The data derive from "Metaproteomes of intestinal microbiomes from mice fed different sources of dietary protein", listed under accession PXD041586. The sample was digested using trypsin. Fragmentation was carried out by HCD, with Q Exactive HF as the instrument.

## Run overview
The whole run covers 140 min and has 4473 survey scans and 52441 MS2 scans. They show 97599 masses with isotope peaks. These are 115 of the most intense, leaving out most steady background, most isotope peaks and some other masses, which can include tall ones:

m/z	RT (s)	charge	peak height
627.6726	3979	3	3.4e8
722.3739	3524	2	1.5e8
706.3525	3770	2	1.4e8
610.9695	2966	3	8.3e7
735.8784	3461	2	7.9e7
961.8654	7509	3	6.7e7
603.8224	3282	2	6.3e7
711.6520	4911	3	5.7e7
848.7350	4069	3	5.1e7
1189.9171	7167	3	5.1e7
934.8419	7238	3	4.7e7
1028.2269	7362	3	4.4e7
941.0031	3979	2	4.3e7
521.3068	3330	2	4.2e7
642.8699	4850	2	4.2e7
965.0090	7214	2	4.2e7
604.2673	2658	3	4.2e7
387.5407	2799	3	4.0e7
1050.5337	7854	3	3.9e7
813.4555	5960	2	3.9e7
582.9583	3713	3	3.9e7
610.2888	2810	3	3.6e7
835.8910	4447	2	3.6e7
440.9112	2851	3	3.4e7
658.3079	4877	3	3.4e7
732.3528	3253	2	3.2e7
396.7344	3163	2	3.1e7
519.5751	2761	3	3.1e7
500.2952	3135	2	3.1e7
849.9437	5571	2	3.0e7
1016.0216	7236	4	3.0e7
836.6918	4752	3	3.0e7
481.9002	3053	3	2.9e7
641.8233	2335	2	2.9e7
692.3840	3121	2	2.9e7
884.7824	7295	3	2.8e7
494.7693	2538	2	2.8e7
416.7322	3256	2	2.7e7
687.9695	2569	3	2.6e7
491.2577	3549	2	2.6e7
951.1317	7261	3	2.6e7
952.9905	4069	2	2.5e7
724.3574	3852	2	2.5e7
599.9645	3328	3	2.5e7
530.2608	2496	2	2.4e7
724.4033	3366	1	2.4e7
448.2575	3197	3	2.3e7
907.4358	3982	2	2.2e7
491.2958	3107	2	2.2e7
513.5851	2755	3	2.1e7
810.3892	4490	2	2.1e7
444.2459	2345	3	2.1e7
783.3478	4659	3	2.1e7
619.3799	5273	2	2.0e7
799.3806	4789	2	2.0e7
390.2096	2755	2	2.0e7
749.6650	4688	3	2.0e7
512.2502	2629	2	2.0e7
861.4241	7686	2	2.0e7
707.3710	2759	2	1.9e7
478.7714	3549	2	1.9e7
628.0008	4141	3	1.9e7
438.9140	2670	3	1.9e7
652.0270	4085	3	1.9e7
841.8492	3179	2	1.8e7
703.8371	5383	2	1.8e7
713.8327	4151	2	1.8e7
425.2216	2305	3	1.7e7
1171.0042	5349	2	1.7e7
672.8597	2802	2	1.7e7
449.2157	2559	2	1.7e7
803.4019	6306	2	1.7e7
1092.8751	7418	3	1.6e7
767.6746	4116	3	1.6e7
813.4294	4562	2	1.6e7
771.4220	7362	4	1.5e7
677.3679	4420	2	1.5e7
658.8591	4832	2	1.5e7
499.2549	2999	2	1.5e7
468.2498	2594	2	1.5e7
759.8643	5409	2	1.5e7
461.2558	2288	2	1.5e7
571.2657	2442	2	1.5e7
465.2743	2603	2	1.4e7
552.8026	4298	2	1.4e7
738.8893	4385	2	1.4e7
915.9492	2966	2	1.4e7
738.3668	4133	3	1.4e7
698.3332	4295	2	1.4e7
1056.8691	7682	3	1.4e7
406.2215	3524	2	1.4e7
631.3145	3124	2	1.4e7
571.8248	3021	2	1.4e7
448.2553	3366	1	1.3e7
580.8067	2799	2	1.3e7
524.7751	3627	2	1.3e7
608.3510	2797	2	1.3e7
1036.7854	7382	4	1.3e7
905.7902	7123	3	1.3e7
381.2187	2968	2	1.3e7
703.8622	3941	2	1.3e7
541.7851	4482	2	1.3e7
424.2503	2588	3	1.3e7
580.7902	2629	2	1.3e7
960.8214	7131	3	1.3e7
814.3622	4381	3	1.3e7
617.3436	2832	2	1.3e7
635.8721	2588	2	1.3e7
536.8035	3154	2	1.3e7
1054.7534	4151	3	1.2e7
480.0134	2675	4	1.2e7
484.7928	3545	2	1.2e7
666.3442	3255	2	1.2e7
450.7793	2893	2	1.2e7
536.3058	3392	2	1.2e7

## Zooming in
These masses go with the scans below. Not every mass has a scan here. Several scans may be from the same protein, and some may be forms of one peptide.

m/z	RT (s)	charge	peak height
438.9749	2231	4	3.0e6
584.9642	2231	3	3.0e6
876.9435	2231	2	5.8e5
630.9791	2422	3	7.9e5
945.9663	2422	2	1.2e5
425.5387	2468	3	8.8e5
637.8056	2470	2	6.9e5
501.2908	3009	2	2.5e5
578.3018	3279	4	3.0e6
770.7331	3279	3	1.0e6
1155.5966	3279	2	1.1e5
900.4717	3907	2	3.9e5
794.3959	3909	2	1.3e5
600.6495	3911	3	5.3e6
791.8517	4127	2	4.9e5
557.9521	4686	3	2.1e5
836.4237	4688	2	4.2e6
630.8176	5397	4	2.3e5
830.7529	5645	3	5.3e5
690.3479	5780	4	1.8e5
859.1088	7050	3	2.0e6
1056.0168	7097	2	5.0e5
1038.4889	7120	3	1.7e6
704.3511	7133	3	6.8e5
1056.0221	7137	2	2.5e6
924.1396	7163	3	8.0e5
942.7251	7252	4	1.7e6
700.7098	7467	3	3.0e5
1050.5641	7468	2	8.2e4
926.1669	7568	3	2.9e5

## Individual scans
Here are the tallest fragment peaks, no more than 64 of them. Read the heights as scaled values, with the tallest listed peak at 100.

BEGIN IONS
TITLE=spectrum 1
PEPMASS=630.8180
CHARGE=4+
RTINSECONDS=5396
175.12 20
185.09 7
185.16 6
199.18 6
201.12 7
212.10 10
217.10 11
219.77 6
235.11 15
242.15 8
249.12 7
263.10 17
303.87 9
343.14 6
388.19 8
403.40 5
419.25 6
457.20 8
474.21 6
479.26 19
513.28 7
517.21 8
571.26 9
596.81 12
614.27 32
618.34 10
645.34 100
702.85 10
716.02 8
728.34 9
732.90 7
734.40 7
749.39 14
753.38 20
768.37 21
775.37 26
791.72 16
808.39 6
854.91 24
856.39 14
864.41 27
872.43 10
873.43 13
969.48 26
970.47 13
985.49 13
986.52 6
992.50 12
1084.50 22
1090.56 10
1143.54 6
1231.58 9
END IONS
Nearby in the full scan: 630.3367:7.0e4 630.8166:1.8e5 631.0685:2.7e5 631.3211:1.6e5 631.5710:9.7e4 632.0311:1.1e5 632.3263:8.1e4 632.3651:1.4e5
Explained peaks:
y6 618.34
y7 +M 749.39
y8 +D 864.41
y9 +K 992.50
y11 2+ +SL 596.81
y12 2+ +P 645.34
y13 2+ +D 702.85
y14 2+ +M 768.37
y16 2+ +PL 873.43
y20 3+ 753.38
y21 3+ +D 791.72
b2 +FD 263.10
b6 775.37
b6 2+ 388.19
b7 +P 872.43
b10 +LMD 1231.58
a2 235.11
int. PS 185.09
int. SL 201.12
int. IQ 242.15
int. DIQR 513.28
Sequence: FDIQRDPLMDPSLKDMTEAAVK [confident, 99%]
Source protein: a variant or close relative of Intestinal-type alkaline phosphatase (Iap, P24822, Mus musculus)

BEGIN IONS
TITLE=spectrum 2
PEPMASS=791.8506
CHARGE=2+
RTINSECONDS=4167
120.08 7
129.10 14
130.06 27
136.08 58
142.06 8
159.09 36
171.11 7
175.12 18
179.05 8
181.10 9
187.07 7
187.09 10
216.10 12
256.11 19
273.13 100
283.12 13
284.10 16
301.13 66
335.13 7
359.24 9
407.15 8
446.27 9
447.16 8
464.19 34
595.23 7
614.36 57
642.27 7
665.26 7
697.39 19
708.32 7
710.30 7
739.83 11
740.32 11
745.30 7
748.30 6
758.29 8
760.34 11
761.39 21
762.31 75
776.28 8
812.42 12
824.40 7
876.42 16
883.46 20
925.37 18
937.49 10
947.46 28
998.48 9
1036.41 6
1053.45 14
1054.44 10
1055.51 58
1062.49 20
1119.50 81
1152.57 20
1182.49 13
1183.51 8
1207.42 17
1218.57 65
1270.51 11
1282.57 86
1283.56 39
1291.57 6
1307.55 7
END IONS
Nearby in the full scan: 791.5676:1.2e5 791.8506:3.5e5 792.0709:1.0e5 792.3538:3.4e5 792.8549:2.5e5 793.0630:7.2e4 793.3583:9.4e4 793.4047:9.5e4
Explained peaks:
y1 +R 175.12
y3 +AL 359.24
y4 +S 446.27
y6 +PA 614.36
y7 +M[+15.9949] 761.39
y8 +D 876.42
y9 +A 947.46
y10 +D 1062.49
y11 +G 1119.50
y12 +Y 1282.57
b2 +NW 301.13
b3 +Y 464.19
y7-CH4SO 697.39
y8-CH4SO 812.42
y9-CH4SO 883.46
y10-CH4SO 998.48
y11-CH4SO 1055.51
y12-CH4SO 1218.57
b2-H2O 283.12
b2-NH3 284.10
b3-NH3 447.16
a2 273.13
int. DA 187.07
int. YGDA 407.15
imm Y 136.08
imm W 159.09
Sequence: NWYGDADM[+15.9949]PASALR [confident, 99%]
Source protein: Intestinal-type alkaline phosphatase (Iap, P24822, Mus musculus)

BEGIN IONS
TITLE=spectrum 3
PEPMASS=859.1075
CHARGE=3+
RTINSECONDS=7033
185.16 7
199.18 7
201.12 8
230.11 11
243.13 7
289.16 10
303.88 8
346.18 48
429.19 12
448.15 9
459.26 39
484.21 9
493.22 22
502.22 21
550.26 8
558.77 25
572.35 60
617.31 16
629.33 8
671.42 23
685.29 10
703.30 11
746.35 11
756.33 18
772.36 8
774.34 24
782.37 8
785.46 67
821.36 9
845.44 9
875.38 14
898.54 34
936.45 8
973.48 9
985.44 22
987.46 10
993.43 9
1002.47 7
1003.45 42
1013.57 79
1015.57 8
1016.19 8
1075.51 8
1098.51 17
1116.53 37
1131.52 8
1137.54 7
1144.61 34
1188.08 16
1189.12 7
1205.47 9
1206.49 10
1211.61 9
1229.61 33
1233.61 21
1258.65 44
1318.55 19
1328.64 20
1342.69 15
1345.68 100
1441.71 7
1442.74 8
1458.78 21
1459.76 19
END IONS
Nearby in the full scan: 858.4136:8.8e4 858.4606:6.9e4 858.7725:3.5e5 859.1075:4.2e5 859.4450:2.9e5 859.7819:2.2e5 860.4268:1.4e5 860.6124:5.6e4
Explained peaks:
y3 +GGR 289.16
y4 +G 346.18
y5 +L 459.26
y6 +I 572.35
y7 +V 671.42
y8 +N 785.46
y9 +I 898.54
y10 +D 1013.57
y11 +M 1144.61
y12 +N 1258.65
y13 +S 1345.68
b6 703.30
b7 +A 774.34
b9 +TQ 1003.45
b9 2+ 502.22
b10 +L 1116.53
b10 2+ 558.77
b11 +I 1229.61
y13-NH3 1328.64
b6-H2O 685.29
b7-H2O 756.33
b8-H2O 2+ 429.19
b9-H2O 985.44
b9-H2O 2+ 493.22
b10-H2O 1098.51
b11-H2O 1211.61
b14-H2O 2+ 772.36
a7 746.35
int. IS 201.12
int. TQ 230.11
int. SNMD 448.15
Sequence: EGC[+57.0215]KDIATQLISNMDINVILGGGR selected as M+1 [confident, 99%]
Source protein: Intestinal-type alkaline phosphatase (Iap, P24822, Mus musculus)

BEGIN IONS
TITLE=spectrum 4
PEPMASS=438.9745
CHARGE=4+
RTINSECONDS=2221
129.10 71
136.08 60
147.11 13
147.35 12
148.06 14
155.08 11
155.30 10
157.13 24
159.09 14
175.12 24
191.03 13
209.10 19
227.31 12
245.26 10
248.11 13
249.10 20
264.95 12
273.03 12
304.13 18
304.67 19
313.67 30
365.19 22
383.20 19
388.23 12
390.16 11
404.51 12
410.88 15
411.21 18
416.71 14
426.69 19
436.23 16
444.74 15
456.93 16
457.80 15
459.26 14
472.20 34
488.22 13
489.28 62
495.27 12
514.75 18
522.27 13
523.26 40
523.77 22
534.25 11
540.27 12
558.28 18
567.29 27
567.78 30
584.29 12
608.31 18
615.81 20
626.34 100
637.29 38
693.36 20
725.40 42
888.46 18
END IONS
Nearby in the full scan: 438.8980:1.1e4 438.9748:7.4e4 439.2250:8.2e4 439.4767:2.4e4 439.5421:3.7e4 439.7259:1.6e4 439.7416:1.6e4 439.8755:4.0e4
Explained peaks:
y1 +R 175.12
y3 +VN 388.23
y4 +T 489.28
y5 +H 626.34
y5 2+ 313.67
y6 +V 725.40
y7 +Y 888.46
y7 2+ 444.74
y9 2+ +GT 523.77
y10 2+ +S 567.29
y11 2+ +P 615.81
y11 3+ 410.88
b3 +VQH 365.19
b4 +A 436.23
b5 +S 523.26
b10 2+ 514.75
y5-H2O 2+ 304.67
y10-H2O 2+ 558.28
int. HA 209.10
imm Y 136.08
y11 3+ isotope 411.21
Sequence: VQHASPSGTYVHTVNR [confident, 99%]
Source protein: Intestinal-type alkaline phosphatase (Iap, P24822, Mus musculus)

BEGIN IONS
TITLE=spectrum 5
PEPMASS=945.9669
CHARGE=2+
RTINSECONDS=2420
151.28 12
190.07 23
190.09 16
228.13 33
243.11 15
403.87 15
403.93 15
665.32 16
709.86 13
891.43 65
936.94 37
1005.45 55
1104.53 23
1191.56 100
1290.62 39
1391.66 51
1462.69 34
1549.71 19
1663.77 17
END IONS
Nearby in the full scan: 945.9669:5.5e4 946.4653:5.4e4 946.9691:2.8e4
Explained peaks:
y5 665.32
y7 +PE 891.43
y8 +N 1005.45
y9 +V 1104.53
y10 +S 1191.56
y11 +V 1290.62
y12 +T 1391.66
y13 +A 1462.69
y14 +S 1549.71
y15 +N 1663.77
b2 +VQ 228.13
p-H2O 2+ 936.94
int. QN 243.11
Sequence: VQNSATVSVNPEETC[+57.0215]KK [confident, 99%]
Source protein: Mucin 17, cell surface associated (Muc17, E9PWP7, Mus musculus)

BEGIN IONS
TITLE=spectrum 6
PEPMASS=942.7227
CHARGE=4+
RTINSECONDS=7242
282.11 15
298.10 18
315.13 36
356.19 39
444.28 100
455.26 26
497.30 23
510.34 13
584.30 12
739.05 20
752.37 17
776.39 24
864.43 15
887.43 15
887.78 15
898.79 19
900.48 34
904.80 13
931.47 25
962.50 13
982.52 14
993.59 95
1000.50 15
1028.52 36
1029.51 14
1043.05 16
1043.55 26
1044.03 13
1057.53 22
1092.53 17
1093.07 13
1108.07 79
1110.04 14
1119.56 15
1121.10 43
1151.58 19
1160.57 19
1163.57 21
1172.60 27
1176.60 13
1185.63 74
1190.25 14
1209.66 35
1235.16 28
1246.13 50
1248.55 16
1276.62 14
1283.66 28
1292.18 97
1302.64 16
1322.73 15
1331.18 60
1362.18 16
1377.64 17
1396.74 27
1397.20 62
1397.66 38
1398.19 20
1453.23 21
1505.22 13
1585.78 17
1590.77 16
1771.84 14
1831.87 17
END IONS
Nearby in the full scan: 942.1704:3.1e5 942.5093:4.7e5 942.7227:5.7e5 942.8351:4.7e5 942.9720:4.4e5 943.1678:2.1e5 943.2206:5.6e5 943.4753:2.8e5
Explained peaks:
y4 444.28
y8 900.48
y19 2+ 1108.07
y19 3+ 739.05
y20 2+ +E 1172.60
y21 2+ +F 1246.13
y23 2+ +GL 1331.18
y23 3+ 887.78
y24 3+ +M 931.47
y25 2+ +L 1453.23
y30 3+ 1151.58
b3 +AQD 315.13
b12 1276.62
b3-NH3 298.10
Sequence: AQDPSVTYLMGLFEPVDTKFDIQRDPLMDPSLK selected as M+1 [probable, 90%]
Source protein: Intestinal-type alkaline phosphatase (Iap, P24822, Mus musculus)

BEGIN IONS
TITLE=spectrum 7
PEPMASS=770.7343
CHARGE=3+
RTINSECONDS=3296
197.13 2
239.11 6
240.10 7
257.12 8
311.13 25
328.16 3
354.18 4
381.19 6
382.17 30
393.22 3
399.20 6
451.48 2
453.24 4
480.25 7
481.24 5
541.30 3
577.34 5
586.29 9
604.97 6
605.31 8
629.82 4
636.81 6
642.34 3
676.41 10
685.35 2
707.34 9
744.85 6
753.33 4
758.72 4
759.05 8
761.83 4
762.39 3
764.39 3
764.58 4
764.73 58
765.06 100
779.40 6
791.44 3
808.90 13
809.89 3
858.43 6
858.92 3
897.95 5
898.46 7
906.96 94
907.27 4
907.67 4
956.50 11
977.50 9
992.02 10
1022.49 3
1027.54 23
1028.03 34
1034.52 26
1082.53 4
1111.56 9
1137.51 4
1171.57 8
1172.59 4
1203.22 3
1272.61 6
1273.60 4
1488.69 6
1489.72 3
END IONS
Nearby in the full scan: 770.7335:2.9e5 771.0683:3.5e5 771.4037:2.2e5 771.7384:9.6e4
Explained peaks:
y3 +FAR 393.22
y5 +AI 577.34
y6 +V 676.41
y7 +D 791.44
y9 +GE 977.50
y10 +G 1034.52
y11 +H 1171.57
y11 2+ 586.29
y12 +T 1272.61
y12 2+ 636.81
y14 +SE 1488.69
y14 2+ 744.85
y15 2+ +K 808.90
y16 2+ +V 858.43
y17 2+ +P 906.96
y18 2+ +V 956.50
y19 2+ +A 992.02
y20 2+ +A 1027.54
y20 3+ 685.35
b2 +QQ 257.12
b3 +A 328.16
b4 +A 399.20
y17-H2O 2+ 897.95
y17-NH3 2+ 898.46
b2-H2O 239.11
b2-NH3 240.10
b3-NH3 311.13
b4-H2O 381.19
b4-NH3 382.17
b5-H2O 480.25
b5-NH3 481.24
b12-H2O 2+ 629.82
b17-NH3 2+ 858.92
p-H2O 3+ 764.73
p-NH3 3+ 765.06
int. VP 197.13
int. PVKSE 541.30
y20 2+ isotope 1028.03
Sequence: QQAAVPVKSETHGGEDVAIFAR [confident, 99%]
Source protein: a variant or close relative of Intestinal-type alkaline phosphatase (Iap, P24822, Mus musculus)

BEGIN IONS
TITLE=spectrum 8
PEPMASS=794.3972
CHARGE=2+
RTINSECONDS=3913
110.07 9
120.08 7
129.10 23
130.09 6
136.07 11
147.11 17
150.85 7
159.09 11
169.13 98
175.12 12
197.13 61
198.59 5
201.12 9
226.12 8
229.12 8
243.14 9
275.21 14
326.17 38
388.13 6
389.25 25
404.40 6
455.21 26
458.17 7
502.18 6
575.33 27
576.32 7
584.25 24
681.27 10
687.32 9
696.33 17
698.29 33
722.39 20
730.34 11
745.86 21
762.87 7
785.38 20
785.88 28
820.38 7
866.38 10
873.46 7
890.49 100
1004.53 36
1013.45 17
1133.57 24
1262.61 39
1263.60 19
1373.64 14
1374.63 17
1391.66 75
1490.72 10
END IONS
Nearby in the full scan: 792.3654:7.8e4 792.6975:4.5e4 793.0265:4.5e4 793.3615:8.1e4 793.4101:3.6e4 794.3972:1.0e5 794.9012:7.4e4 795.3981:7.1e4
Explained peaks:
y1 +K 147.11
y2 +K 275.21
y3 +N 389.25
y4 +W 575.33
y5 +F 722.39
y7 +PA 890.49
y8 +N 1004.53
y9 +E 1133.57
y10 +E 1262.61
y11 +E 1391.66
y11 2+ 696.33
y12 +V 1490.72
y12 2+ 745.86
b2 +PV 197.13
b3 +E 326.17
b4 +E 455.21
b5 +E 584.25
b6 +N 698.29
b8 +PA 866.38
b9 +F 1013.45
y1-H2O 129.10
y1-NH3 130.09
y7-NH3 873.46
y11-H2O 1373.64
y11-NH3 1374.63
y11-H2O 2+ 687.32
b6-NH3 681.27
a2 169.13
p-H2O 2+ 785.38
p-NH3 2+ 785.88
int. VE-CO 201.12
int. VE 229.12
int. NK 243.14
int. EEEN 502.18
imm F 120.08
imm W 159.09
Sequence: PVEEENPAFWNKK [confident, 99%]
Source protein: Intestinal-type alkaline phosphatase (Iap, P24822, Mus musculus)

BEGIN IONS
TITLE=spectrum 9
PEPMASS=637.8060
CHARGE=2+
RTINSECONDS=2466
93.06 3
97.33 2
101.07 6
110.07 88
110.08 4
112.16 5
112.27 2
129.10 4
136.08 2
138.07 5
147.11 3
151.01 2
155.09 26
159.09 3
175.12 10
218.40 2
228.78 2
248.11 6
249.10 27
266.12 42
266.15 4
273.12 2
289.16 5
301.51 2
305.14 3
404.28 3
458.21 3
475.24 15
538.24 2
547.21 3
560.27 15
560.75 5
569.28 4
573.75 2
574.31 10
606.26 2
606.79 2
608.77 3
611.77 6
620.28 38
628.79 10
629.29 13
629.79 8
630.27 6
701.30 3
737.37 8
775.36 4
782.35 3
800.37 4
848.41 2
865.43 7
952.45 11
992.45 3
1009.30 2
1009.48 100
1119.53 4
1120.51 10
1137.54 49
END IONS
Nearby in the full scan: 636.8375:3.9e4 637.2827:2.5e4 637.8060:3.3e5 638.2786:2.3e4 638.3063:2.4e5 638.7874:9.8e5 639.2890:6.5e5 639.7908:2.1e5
Explained peaks:
y1 +R 175.12
y2 +N 289.16
y3 +W 475.24
y4 +V 574.31
y5 +Y 737.37
y6 +Q 865.43
y7 +S 952.45
y8 +G 1009.48
y9 +Q 1137.54
y9 2+ 569.28
b2 +HQ 266.12
b5 +GSQ 538.24
b6 +Y 701.30
b7 +V 800.37
y3-NH3 458.21
y6-NH3 848.41
y8-NH3 992.45
y9-H2O 1119.53
y9-NH3 1120.51
y9-H2O 2+ 560.27
b2-H2O 248.11
b2-NH3 249.10
b3-H2O 305.14
b7-H2O 782.35
p-H2O 2+ 628.79
p-NH3 2+ 629.29
int. QGS 273.12
imm Q 101.07
imm H 110.07
imm Y 136.08
imm W 159.09
Sequence: HQGSQYVWNR [confident, 99%]
Source protein: Intestinal-type alkaline phosphatase (Iap, P24822, Mus musculus)

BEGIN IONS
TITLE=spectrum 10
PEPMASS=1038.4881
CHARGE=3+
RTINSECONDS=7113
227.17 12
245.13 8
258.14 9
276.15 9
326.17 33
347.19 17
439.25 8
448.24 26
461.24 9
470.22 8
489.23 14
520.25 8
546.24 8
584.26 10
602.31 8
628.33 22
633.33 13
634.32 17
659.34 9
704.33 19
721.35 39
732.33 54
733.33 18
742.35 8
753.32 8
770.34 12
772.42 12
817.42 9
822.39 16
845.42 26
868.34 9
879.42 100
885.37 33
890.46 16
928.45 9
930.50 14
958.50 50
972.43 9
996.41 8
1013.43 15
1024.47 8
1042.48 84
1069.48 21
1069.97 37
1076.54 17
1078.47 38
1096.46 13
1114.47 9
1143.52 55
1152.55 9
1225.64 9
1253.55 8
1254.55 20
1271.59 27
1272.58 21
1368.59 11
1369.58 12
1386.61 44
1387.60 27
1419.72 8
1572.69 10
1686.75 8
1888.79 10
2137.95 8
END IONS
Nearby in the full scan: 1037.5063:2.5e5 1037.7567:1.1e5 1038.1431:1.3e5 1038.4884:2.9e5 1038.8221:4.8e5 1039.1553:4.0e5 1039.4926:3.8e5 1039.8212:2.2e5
Explained peaks:
y2 +EK 276.15
y3 +A 347.19
y4 +T 448.24
y5 +W 634.32
y6 +S 721.35
y7 +T 822.39
y8 +G 879.42
y9 +Y 1042.48
y10 +T 1143.52
y11 +Q 1271.59
y12 +D 1386.61
y13 +W 1572.69
y14 +N 1686.75
y16 +SD 1888.79
y19 2+ +PVA 1078.47
b2 +LL 227.17
b4 +PD 439.25
b7 +IYG 772.42
b8 +W 958.50
y2-H2O 258.14
y6-NH3 704.33
y9-H2O 1024.47
y11-NH3 1254.55
y12-H2O 1368.59
y12-NH3 1369.58
y19-H2O 2137.95
y19-H2O 2+ 1069.48
y19-NH3 2+ 1069.97
a8 930.50
int. LPD 326.17
int. PDIY 489.23
int. IYGW 520.25
int. PVASDN 584.26
int. PDIYGW 732.33
Sequence: LLPDIYGWPVASDNWDQTYGTSWTAEK [confident, 99%]
Source protein: Neprilysin (Mme, Q61391, Mus musculus)

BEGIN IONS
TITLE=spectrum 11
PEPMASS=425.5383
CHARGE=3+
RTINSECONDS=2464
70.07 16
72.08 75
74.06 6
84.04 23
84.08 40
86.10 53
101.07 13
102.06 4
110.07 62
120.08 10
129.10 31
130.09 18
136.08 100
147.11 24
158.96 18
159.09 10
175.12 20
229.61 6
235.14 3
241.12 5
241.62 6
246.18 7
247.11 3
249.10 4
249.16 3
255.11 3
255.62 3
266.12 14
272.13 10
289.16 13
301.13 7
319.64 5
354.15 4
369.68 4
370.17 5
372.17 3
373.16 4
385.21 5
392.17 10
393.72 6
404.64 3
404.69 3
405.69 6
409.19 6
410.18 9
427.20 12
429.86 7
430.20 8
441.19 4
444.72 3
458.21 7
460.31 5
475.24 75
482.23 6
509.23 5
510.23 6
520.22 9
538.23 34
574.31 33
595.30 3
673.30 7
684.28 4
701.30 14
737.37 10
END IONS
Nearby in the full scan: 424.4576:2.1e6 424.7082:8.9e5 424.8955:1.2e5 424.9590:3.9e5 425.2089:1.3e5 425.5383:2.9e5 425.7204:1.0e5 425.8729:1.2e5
Same neutral mass as scan 9, in a different charge state and at about the same time. Shared peaks include that scan's b2, b5, b6, y1, y2, y3, y4 and y5.
Explained peaks:
y1 +R 175.12
y2 +N 289.16
y3 +W 475.24
y4 +V 574.31
y5 +Y 737.37
b2 +HQ 266.12
b4 +GS 410.18
b5 +Q 538.23
b6 +Y 701.30
y2-NH3 272.13
y3-NH3 458.21
y3-NH3 2+ 229.61
b2-NH3 249.10
b4-H2O 392.17
b5-H2O 520.22
b6-NH3 684.28
a6 673.30
int. WN 301.13
imm V 72.08
imm Q-NH3 84.04
imm Q 101.07
imm H 110.07
imm Y 136.08
imm W 159.09
Sequence: HQGSQYVWNR [confident, 99%]
Source protein: Intestinal-type alkaline phosphatase (Iap, P24822, Mus musculus)

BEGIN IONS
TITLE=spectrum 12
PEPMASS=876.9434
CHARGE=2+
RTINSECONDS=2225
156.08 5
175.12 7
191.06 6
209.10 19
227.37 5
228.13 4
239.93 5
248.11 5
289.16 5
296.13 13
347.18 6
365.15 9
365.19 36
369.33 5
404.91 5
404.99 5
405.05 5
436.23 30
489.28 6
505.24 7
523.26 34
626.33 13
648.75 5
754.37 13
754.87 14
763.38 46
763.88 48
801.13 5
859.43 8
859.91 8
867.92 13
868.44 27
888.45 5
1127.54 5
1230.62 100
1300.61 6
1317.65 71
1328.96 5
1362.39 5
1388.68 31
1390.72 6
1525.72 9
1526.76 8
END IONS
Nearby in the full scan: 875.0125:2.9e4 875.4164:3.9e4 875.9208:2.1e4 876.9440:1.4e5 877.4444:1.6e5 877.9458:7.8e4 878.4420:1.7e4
The same neutral mass as scan 4, in a different charge state and at about the same time. The peaks in common include scan 4's b3, b4, b5, y1, y4, y5 and y7.
Explained peaks:
y1 +R 175.12
y2 +N 289.16
y4 +TV 489.28
y5 +H 626.33
y7 +YV 888.45
y11 1230.62
y12 +S 1317.65
y13 +A 1388.68
y14 +H 1525.72
y14 2+ 763.38
b2 +VQ 228.13
b3 +H 365.19
b4 +A 436.23
b5 +S 523.26
b11 1127.54
y12-NH3 1300.61
y14-H2O 2+ 754.37
y14-NH3 2+ 754.87
b3-H2O 347.18
b5-H2O 505.24
p-NH3 2+ 868.44
int. HA 209.10
int. HAS 296.13
y14 2+ isotope 763.88
Sequence: VQHASPSGTYVHTVNR [confident, 99%]
Source protein: Intestinal-type alkaline phosphatase (Iap, P24822, Mus musculus)

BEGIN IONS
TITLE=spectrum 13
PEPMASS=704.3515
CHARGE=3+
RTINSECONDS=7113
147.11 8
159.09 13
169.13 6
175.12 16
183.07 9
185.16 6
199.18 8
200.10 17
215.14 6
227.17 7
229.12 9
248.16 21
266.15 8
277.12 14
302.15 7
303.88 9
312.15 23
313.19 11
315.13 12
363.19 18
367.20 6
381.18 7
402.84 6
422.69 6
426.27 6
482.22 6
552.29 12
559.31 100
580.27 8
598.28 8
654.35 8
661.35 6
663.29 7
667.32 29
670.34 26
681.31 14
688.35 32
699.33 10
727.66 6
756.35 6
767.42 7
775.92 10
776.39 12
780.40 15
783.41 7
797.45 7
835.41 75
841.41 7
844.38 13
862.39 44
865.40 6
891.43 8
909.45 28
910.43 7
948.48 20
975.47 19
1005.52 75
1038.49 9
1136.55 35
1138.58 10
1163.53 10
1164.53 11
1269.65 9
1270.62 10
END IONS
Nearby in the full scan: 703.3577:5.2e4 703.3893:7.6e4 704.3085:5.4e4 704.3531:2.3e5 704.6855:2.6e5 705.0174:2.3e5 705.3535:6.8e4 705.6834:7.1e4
Explained peaks:
y1 +K 147.11
y2 +T 248.16
y3 +D 363.19
y5 +PV 559.31
y6 +E 688.35
y7 +F 835.41
y9 +GL 1005.52
y10 +M 1136.55
b2 +AQ 200.10
b3 +D 315.13
b6 +PSV 598.28
b7 +T 699.33
b8 +Y 862.39
b9 +L 975.47
b11 +MG 1163.53
y6-H2O 670.34
b2-NH3 183.07
b6-H2O 580.27
b7-H2O 681.31
b8-H2O 844.38
int. FE 277.12
int. LMG 302.15
int. PVD 312.15
b11 isotope 1164.53
Sequence: AQDPSVTYLMGLFEPVDTK [confident, 99%]
Source protein: Intestinal-type alkaline phosphatase (Iap, P24822, Mus musculus)

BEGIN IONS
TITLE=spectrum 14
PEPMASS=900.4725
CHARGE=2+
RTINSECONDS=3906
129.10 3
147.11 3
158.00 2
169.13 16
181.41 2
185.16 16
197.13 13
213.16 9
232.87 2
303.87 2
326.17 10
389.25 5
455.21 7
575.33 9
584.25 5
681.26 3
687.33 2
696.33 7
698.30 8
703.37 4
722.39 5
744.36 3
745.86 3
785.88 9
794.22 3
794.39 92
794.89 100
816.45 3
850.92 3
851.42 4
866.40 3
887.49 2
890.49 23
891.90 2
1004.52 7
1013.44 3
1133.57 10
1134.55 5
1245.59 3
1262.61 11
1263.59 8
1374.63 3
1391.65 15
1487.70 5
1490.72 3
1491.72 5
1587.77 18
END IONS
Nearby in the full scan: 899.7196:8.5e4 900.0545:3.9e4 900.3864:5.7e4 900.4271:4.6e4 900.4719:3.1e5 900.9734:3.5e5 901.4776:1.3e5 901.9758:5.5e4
Compared with scan 8, the neutral mass is about 212.15 Da heavier. The peaks in common include scan 8's y7, y8, y9, y10, y11, y11 2+, y12 and y12 2+.
Explained peaks:
y1 +K 147.11
y3 +NK 389.25
y4 +W 575.33
y5 +F 722.39
y7 +PA 890.49
y8 +N 1004.52
y9 +E 1133.57
y10 +E 1262.61
y11 +E 1391.65
y11 2+ 696.33
y12 +V 1490.72
y12 2+ 745.86
y13 +P 1587.77
y13 2+ 794.39
b2 +VI 213.16
y1-H2O 129.10
y10-NH3 1245.59
y11-NH3 1374.63
y11-H2O 2+ 687.33
y13-NH3 2+ 785.88
a2 185.16
int. PV-CO 169.13
int. PV 197.13
int. PVE 326.17
int. PVEE 455.21
int. PVEEE 584.25
int. PVEEEN 698.30
y13 2+ isotope 794.89
Sequence: VIPVEEENPAFWNKK [confident, 99%]
Source protein: Intestinal-type alkaline phosphatase (Iap, P24822, Mus musculus)

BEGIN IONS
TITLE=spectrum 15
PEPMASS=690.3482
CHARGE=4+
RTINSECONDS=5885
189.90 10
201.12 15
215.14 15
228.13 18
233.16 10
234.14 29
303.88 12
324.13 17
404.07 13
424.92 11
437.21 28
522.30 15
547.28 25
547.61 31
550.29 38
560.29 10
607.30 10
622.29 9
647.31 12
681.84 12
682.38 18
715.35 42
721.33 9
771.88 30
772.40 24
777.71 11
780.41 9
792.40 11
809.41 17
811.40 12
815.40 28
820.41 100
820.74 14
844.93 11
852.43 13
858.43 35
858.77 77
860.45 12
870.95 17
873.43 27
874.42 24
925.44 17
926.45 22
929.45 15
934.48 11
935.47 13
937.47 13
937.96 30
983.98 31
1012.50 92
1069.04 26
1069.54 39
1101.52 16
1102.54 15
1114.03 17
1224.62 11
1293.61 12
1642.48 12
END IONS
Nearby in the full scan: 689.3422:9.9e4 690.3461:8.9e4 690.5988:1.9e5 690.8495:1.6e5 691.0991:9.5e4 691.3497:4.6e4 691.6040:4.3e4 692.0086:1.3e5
Explained peaks:
y2 +SK 234.14
y7 809.41
y12 2+ 715.35
y13 2+ +L 771.88
y14 2+ +P 820.41
y14 3+ 547.28
y15 2+ +T 870.95
y16 2+ +E 935.47
y17 2+ +P 983.98
y18 2+ +G 1012.50
y19 2+ +L 1069.04
y21 3+ +GH 777.71
y22 3+ +E 820.74
y23 3+ +L 858.43
b6 622.29
b8 +LG 792.40
b11 2+ +PET 560.29
y4-NH3 2+ 201.12
y16-H2O 2+ 926.45
b11-H2O 1101.52
int. EGH 324.13
int. LEGH 437.21
y14 3+ isotope 547.61
y23 3+ isotope 858.77
y19 2+ isotope 1069.54
Sequence: GQLEGHLGPETPLAMDRFPYMALSK [confident, 99%]
Source protein: Intestinal-type alkaline phosphatase (Iap, P24822, Mus musculus)

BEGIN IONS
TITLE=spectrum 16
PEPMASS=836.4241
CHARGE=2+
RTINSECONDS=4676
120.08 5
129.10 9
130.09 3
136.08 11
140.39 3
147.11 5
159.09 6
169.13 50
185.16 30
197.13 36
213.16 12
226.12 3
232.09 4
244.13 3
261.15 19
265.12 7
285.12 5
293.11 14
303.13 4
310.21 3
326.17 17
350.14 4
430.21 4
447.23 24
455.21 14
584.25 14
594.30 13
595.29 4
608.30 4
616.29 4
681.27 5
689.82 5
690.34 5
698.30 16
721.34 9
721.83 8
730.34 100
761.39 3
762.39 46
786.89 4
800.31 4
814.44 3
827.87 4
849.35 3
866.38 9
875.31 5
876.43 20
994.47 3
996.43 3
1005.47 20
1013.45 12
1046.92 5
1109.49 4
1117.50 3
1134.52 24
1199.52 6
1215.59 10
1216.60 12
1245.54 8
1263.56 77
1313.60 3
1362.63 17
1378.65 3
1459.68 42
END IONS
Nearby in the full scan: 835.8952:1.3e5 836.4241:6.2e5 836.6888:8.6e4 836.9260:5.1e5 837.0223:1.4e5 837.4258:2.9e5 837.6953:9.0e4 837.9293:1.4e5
Compared with scan 14, this peptide measures about 128.10 Da lighter. The peaks in common include scan 14's b2 and y1. Shifted by that mass: that scan's y3 to 261.15 (y2 here), y4 to 447.23 (y3 here), y5 to 594.30 (y4 here), y7 to 762.39 (y6 here), y8 to 876.43 (y7 here).
Explained peaks:
y1 +K 147.11
y2 +N 261.15
y3 +W 447.23
y4 +F 594.30
y6 +PA 762.39
y7 +N 876.43
y8 +E 1005.47
y9 +E 1134.52
y10 +E 1263.56
y11 +V 1362.63
y12 +P 1459.68
y12 2+ 730.34
y13 2+ +I 786.89
b2 +VI 213.16
b3 +P 310.21
y1-H2O 129.10
y1-NH3 130.09
y2-NH3 244.13
y3-NH3 430.21
y10-H2O 1245.54
y12-H2O 2+ 721.34
y12-NH3 2+ 721.83
a2 185.16
int. PV-CO 169.13
int. PV 197.13
int. PVE 326.17
int. PVEE 455.21
int. PVEEE 584.25
int. PAFWN 616.29
int. PVEEEN 698.30
imm F 120.08
imm W 159.09
Sequence: VIPVEEENPAFWNK [confident, 99%]
Source protein: Intestinal-type alkaline phosphatase (Iap, P24822, Mus musculus)

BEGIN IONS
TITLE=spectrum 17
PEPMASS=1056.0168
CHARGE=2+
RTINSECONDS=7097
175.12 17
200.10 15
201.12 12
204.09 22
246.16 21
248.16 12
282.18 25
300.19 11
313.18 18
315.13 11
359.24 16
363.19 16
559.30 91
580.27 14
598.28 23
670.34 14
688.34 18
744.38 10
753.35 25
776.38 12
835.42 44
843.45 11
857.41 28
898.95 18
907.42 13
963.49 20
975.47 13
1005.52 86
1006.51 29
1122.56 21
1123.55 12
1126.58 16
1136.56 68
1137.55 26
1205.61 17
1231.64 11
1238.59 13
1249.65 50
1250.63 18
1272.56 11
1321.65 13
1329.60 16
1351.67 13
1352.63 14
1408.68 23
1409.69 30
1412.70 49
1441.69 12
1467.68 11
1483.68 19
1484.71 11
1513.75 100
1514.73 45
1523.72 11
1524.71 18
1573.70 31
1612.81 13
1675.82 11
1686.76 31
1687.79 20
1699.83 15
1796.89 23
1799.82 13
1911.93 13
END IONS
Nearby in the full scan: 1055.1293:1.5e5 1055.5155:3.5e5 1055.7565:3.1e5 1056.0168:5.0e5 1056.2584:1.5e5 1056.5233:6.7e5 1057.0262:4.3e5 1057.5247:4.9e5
Same neutral mass as scan 13, at another charge and at about the same time. Shared peaks include that scan's b9, y2, y3, y5, y6, y7, y9 and y10.
Explained peaks:
y2 +TK 248.16
y3 +D 363.19
y5 +PV 559.30
y6 +E 688.34
y7 +F 835.42
y9 +GL 1005.52
y10 +M 1136.56
y11 +L 1249.65
y12 +Y 1412.70
y13 +T 1513.75
y14 +V 1612.81
y15 +S 1699.83
y16 +P 1796.89
y16 2+ 898.95
y17 +D 1911.93
b2 +AQ 200.10
b3 +D 315.13
b6 +PSV 598.28
b9 +TYL 975.47
y6-H2O 670.34
y11-H2O 1231.64
b6-H2O 580.27
int. VT 201.12
Sequence: AQDPSVTYLMGLFEPVDTK [probable, 90%]
Source protein: Intestinal-type alkaline phosphatase (Iap, P24822, Mus musculus)

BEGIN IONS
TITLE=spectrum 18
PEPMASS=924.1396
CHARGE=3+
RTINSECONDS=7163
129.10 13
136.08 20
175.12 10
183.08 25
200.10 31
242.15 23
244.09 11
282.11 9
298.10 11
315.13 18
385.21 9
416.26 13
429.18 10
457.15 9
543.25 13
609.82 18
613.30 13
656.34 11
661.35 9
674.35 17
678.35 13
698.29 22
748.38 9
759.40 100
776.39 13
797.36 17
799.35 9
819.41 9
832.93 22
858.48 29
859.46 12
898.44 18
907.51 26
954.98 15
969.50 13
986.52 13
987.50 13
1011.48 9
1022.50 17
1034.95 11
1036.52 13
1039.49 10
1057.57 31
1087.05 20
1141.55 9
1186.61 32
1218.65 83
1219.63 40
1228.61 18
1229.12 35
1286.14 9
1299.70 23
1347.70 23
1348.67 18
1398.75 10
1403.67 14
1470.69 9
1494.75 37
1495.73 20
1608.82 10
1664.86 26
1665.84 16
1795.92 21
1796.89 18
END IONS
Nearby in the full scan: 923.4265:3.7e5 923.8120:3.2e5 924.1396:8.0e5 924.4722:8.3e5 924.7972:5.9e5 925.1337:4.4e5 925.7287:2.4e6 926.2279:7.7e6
Compared with scan 13, the neutral mass is about 659.36 Da heavier. Recurring here: scan 13's b2 and b3. Shifted by that mass: scan 13's y2 to 907.51 (y7 here), y5 to 1218.65 (y10 here), y6 to 1347.70 (y11 here), y7 to 1494.75 (y12 here), y9 to 1664.86 (y14 here).
Explained peaks:
y1 +R 175.12
y3 +IQ 416.26
y5 +FD 678.35
y7 +TK 907.51
y10 +PVD 1218.65
y10 2+ 609.82
y11 +E 1347.70
y11 2+ 674.35
y12 +F 1494.75
y14 +GL 1664.86
y14 2+ 832.93
y15 +M 1795.92
y16 2+ +L 954.98
y17 2+ +Y 1036.52
y18 2+ +T 1087.05
y21 2+ +PSV 1228.61
y22 2+ +D 1286.14
b2 +AQ 200.10
b3 +D 315.13
y21-H2O 2+ 1219.63
b2-NH3 183.08
b3-NH3 298.10
int. IQ 242.15
int. QD 244.09
int. PSVT 385.21
imm Y 136.08
y21 2+ isotope 1229.12
Sequence: AQDPSVTYLMGLFEPVDTKFDIQR [probable, 90%]
Source protein: Intestinal-type alkaline phosphatase (Iap, P24822, Mus musculus)

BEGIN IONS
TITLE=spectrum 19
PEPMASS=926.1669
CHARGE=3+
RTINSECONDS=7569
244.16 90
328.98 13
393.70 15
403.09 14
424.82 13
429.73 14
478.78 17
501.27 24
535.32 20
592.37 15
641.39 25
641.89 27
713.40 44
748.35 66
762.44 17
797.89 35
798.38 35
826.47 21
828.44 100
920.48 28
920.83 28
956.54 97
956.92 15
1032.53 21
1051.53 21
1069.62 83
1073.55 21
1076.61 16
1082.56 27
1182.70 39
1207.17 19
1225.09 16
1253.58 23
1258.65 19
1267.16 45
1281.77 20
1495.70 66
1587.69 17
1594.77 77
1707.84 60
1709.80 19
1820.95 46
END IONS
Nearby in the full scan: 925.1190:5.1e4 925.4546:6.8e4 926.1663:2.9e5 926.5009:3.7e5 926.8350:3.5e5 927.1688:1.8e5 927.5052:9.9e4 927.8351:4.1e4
Explained peaks:
y2 +PK 244.16
y4 +QE 501.27
y7 +DVL 828.44
y8 +K 956.54
y8 2+ 478.78
y9 +L 1069.62
y9 2+ 535.32
y10 +I 1182.70
y11 +V 1281.77
y11 2+ 641.39
y13 2+ +LE 762.44
b10 1253.58
b12 +LE 1495.70
b12 2+ 748.35
b13 +V 1594.77
b13 2+ 797.89
b14 +I 1707.84
b15 +L 1820.95
b17 2+ +KD 1032.53
b21 2+ 1267.16
b18-NH3 2+ 1073.55
b21-NH3 2+ 1258.65
p-NH3 3+ 920.48
y11 2+ isotope 641.89
Sequence: YSNFDILRDELEVILKDVLQEPK [probable, 90%]
Source protein: Neprilysin (Mme, Q61391, Mus musculus)

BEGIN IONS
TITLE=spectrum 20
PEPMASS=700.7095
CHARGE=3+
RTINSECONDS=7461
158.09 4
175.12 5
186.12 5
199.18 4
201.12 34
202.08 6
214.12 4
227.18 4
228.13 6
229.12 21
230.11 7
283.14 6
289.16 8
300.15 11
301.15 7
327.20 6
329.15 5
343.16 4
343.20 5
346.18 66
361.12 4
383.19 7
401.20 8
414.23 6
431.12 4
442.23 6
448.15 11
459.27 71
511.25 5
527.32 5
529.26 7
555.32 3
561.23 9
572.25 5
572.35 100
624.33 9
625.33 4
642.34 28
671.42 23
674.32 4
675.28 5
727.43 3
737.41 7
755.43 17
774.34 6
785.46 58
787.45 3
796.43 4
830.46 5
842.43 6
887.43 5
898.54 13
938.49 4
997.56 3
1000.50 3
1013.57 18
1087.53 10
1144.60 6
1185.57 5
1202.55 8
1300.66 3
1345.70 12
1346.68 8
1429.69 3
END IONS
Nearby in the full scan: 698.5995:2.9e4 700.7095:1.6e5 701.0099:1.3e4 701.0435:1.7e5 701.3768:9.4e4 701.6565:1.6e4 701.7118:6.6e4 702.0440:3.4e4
Explained peaks:
y1 +R 175.12
y3 +GG 289.16
y4 +G 346.18
y5 +L 459.27
y6 +I 572.35
y7 +V 671.42
y8 +N 785.46
y9 +I 898.54
y10 +D 1013.57
y11 +M 1144.60
b2 +DI 229.12
b3 +A 300.15
b4 +T 401.20
b5 +Q 529.26
b6 +L 642.34
b7 +I 755.43
b10 +SNM 1087.53
b13 +DIN 1429.69
y1-NH3 158.09
y4-NH3 329.15
y5-NH3 442.23
y6-NH3 555.32
b4-H2O 383.19
b5-H2O 511.25
b6-H2O 624.33
b7-H2O 737.41
b9-H2O 938.49
a2 201.12
a7 727.43
int. NV-CO 186.12
int. LI-CO 199.18
int. SN 202.08
int. NV 214.12
int. LI 227.18
int. IN 228.13
int. TQ 230.11
int. INV 327.20
int. TQL 343.20
int. NMD 361.12
int. IATQ 414.23
Sequence: DIATQLISNMDINVILGGGR [confident, 99%]
Source protein: Intestinal-type alkaline phosphatase (Iap, P24822, Mus musculus)

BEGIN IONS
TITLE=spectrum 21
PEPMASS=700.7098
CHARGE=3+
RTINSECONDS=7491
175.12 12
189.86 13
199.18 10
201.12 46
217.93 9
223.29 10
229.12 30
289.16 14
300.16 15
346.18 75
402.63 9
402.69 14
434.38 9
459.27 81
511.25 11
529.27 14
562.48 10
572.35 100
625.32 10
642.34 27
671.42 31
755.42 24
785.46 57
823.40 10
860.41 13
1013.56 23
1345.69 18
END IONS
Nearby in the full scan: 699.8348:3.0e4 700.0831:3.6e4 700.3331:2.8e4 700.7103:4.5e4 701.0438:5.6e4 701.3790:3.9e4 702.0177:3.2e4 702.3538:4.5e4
Same precursor as scan 20 and at about the same time. Recurring here: that scan's y1, y3, y4, y5, y6, y7, y8 and y10.
Explained peaks:
y1 +R 175.12
y3 +GG 289.16
y4 +G 346.18
y5 +L 459.27
y6 +I 572.35
y7 +V 671.42
y8 +N 785.46
y10 +DI 1013.56
y13 +SNM 1345.69
b2 +DI 229.12
b3 +A 300.16
b5 +TQ 529.27
b6 +L 642.34
b7 +I 755.42
b5-H2O 511.25
b6-NH3 625.32
a2 201.12
Sequence: DIATQLISNMDINVILGGGR [confident, 99%]
Source protein: Intestinal-type alkaline phosphatase (Iap, P24822, Mus musculus)

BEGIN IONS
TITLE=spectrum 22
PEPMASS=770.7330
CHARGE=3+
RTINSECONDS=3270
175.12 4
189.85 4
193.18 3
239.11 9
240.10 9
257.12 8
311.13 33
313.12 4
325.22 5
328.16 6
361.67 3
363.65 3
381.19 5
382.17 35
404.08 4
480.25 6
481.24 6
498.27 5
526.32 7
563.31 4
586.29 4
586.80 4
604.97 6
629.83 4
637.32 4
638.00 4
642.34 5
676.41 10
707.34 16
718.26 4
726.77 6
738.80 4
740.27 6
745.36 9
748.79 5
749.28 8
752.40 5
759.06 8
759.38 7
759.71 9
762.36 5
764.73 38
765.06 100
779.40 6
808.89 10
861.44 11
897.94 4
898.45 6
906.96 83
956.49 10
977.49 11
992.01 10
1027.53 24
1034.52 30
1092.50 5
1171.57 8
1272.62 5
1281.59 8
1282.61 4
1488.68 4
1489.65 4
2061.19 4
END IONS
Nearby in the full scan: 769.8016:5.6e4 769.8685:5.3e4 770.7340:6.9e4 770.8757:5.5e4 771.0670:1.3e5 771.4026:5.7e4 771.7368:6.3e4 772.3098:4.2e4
The same precursor as scan 7 and at about the same time. Recurring here: scan 7's y11 2+, y12, y14, y15 2+, y17 2+, y18 2+, y19 2+ and y20 2+.
Explained peaks:
y1 +R 175.12
y6 676.41
y9 +GED 977.49
y10 +G 1034.52
y11 +H 1171.57
y11 2+ 586.29
y12 +T 1272.62
y14 +SE 1488.68
y15 2+ +K 808.89
y17 2+ +PV 906.96
y18 2+ +V 956.49
y19 2+ +A 992.01
y20 2+ +A 1027.53
b2 +QQ 257.12
b3 +A 328.16
b5 +AV 498.27
y17-H2O 2+ 897.94
y17-NH3 2+ 898.45
b2-H2O 239.11
b2-NH3 240.10
b3-NH3 311.13
b4-H2O 381.19
b4-NH3 382.17
b5-H2O 480.25
b5-NH3 481.24
b12-H2O 2+ 629.83
p-H2O 3+ 764.73
p-NH3 3+ 765.06
int. PVK 325.22
int. PVKSET 642.34
Sequence: QQAAVPVKSETHGGEDVAIFAR [confident, 99%]
Source protein: a variant or close relative of Intestinal-type alkaline phosphatase (Iap, P24822, Mus musculus)

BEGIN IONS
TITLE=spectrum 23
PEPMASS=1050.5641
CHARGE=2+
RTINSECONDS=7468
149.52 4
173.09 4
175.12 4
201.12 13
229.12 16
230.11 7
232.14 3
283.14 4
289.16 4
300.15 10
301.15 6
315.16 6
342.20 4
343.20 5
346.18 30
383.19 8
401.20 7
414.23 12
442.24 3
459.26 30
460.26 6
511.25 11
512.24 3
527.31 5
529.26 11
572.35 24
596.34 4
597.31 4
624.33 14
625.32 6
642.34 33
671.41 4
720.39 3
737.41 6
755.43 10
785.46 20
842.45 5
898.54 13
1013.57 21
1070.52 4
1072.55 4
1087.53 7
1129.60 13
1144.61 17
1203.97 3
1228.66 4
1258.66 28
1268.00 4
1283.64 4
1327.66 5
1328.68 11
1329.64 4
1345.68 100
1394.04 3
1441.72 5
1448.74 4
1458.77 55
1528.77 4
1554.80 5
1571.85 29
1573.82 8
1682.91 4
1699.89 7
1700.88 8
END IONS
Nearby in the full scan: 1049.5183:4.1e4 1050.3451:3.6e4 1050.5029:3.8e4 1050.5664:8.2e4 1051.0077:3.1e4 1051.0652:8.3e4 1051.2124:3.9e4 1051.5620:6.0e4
Same neutral mass as scan 21, in a different charge state and at about the same time. Shared peaks include scan 21's y3, y4, y5, y6, y7, y8, y10 and y13.
Explained peaks:
y1 +R 175.12
y2 +G 232.14
y3 +G 289.16
y4 +G 346.18
y5 +L 459.26
y6 +I 572.35
y7 +V 671.41
y8 +N 785.46
y9 +I 898.54
y10 +D 1013.57
y11 +M 1144.61
y12 +N 1258.66
y13 +S 1345.68
y14 +I 1458.77
y15 +L 1571.85
y16 +Q 1699.89
b2 +DI 229.12
b3 +A 300.15
b4 +T 401.20
b5 +Q 529.26
b6 +L 642.34
b7 +I 755.43
b8 +S 842.45
b10 +NM 1087.53
b14 1528.77
y5-NH3 442.24
b4-H2O 383.19
b5-H2O 511.25
b6-H2O 624.33
b7-H2O 737.41
b10-NH3 1070.52
a2 201.12
int. AT 173.09
int. TQ 230.11
int. ATQ-H2O 283.14
int. ATQ 301.15
int. ISN 315.16
int. TQL 343.20
int. IATQ 414.23
y16 isotope 1700.88
Sequence: DIATQLISNMDINVILGGGR [confident, 99%]
Source protein: Intestinal-type alkaline phosphatase (Iap, P24822, Mus musculus)

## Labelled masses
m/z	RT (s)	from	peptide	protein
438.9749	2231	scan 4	VQHASPSGTYVHTVNR	Iap
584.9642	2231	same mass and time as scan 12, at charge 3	VQHASPSGTYVHTVNR	Iap
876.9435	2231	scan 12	VQHASPSGTYVHTVNR	Iap
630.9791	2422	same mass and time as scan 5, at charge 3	VQNSATVSVNPEETC[+57.0215]KK	Muc17
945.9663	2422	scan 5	VQNSATVSVNPEETC[+57.0215]KK	Muc17
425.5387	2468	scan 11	HQGSQYVWNR	Iap
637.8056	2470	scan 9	HQGSQYVWNR	Iap
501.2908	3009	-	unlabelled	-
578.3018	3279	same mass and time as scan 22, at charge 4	QQAAVPVKSETHGGEDVAIFAR	a variant or close relative of Iap
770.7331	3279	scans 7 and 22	QQAAVPVKSETHGGEDVAIFAR	a variant or close relative of Iap
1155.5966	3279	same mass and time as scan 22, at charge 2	QQAAVPVKSETHGGEDVAIFAR	a variant or close relative of Iap
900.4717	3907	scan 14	VIPVEEENPAFWNKK	Iap
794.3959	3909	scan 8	PVEEENPAFWNKK	Iap
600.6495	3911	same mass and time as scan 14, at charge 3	VIPVEEENPAFWNKK	Iap
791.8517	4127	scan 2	NWYGDADM[+15.9949]PASALR	Iap
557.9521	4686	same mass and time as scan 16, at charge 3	VIPVEEENPAFWNK	Iap
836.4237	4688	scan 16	VIPVEEENPAFWNK	Iap
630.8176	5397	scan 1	FDIQRDPLMDPSLKDMTEAAVK	a variant or close relative of Iap
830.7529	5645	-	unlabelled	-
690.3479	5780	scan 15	GQLEGHLGPETPLAMDRFPYMALSK	Iap
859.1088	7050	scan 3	EGC[+57.0215]KDIATQLISNMDINVILGGGR selected as M+1	Iap
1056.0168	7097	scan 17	AQDPSVTYLMGLFEPVDTK	Iap
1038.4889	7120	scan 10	LLPDIYGWPVASDNWDQTYGTSWTAEK	Mme
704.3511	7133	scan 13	AQDPSVTYLMGLFEPVDTK	Iap
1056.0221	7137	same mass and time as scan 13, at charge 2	AQDPSVTYLMGLFEPVDTK	Iap
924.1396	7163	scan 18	AQDPSVTYLMGLFEPVDTKFDIQR	Iap
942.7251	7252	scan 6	AQDPSVTYLMGLFEPVDTKFDIQRDPLMDPSLK selected as M+1	Iap
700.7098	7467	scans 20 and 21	DIATQLISNMDINVILGGGR	Iap
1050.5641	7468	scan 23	DIATQLISNMDINVILGGGR	Iap
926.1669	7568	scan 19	YSNFDILRDELEVILKDVLQEPK	Mme

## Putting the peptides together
- Scans 1, 2, 3, 4, 6, 7, 8, 9, 11, 12, 13, 14, 15, 16, 17, 18, 20, 21, 22 and 23: 14 peptides of Intestinal-type alkaline phosphatase (Iap, P24822, Mus musculus) or of its close relatives.
- Scans 10 and 19: 2 peptides of Neprilysin (Mme, Q61391, Mus musculus). These scans cover residues 104-126 and 160-186 of its 750 residues.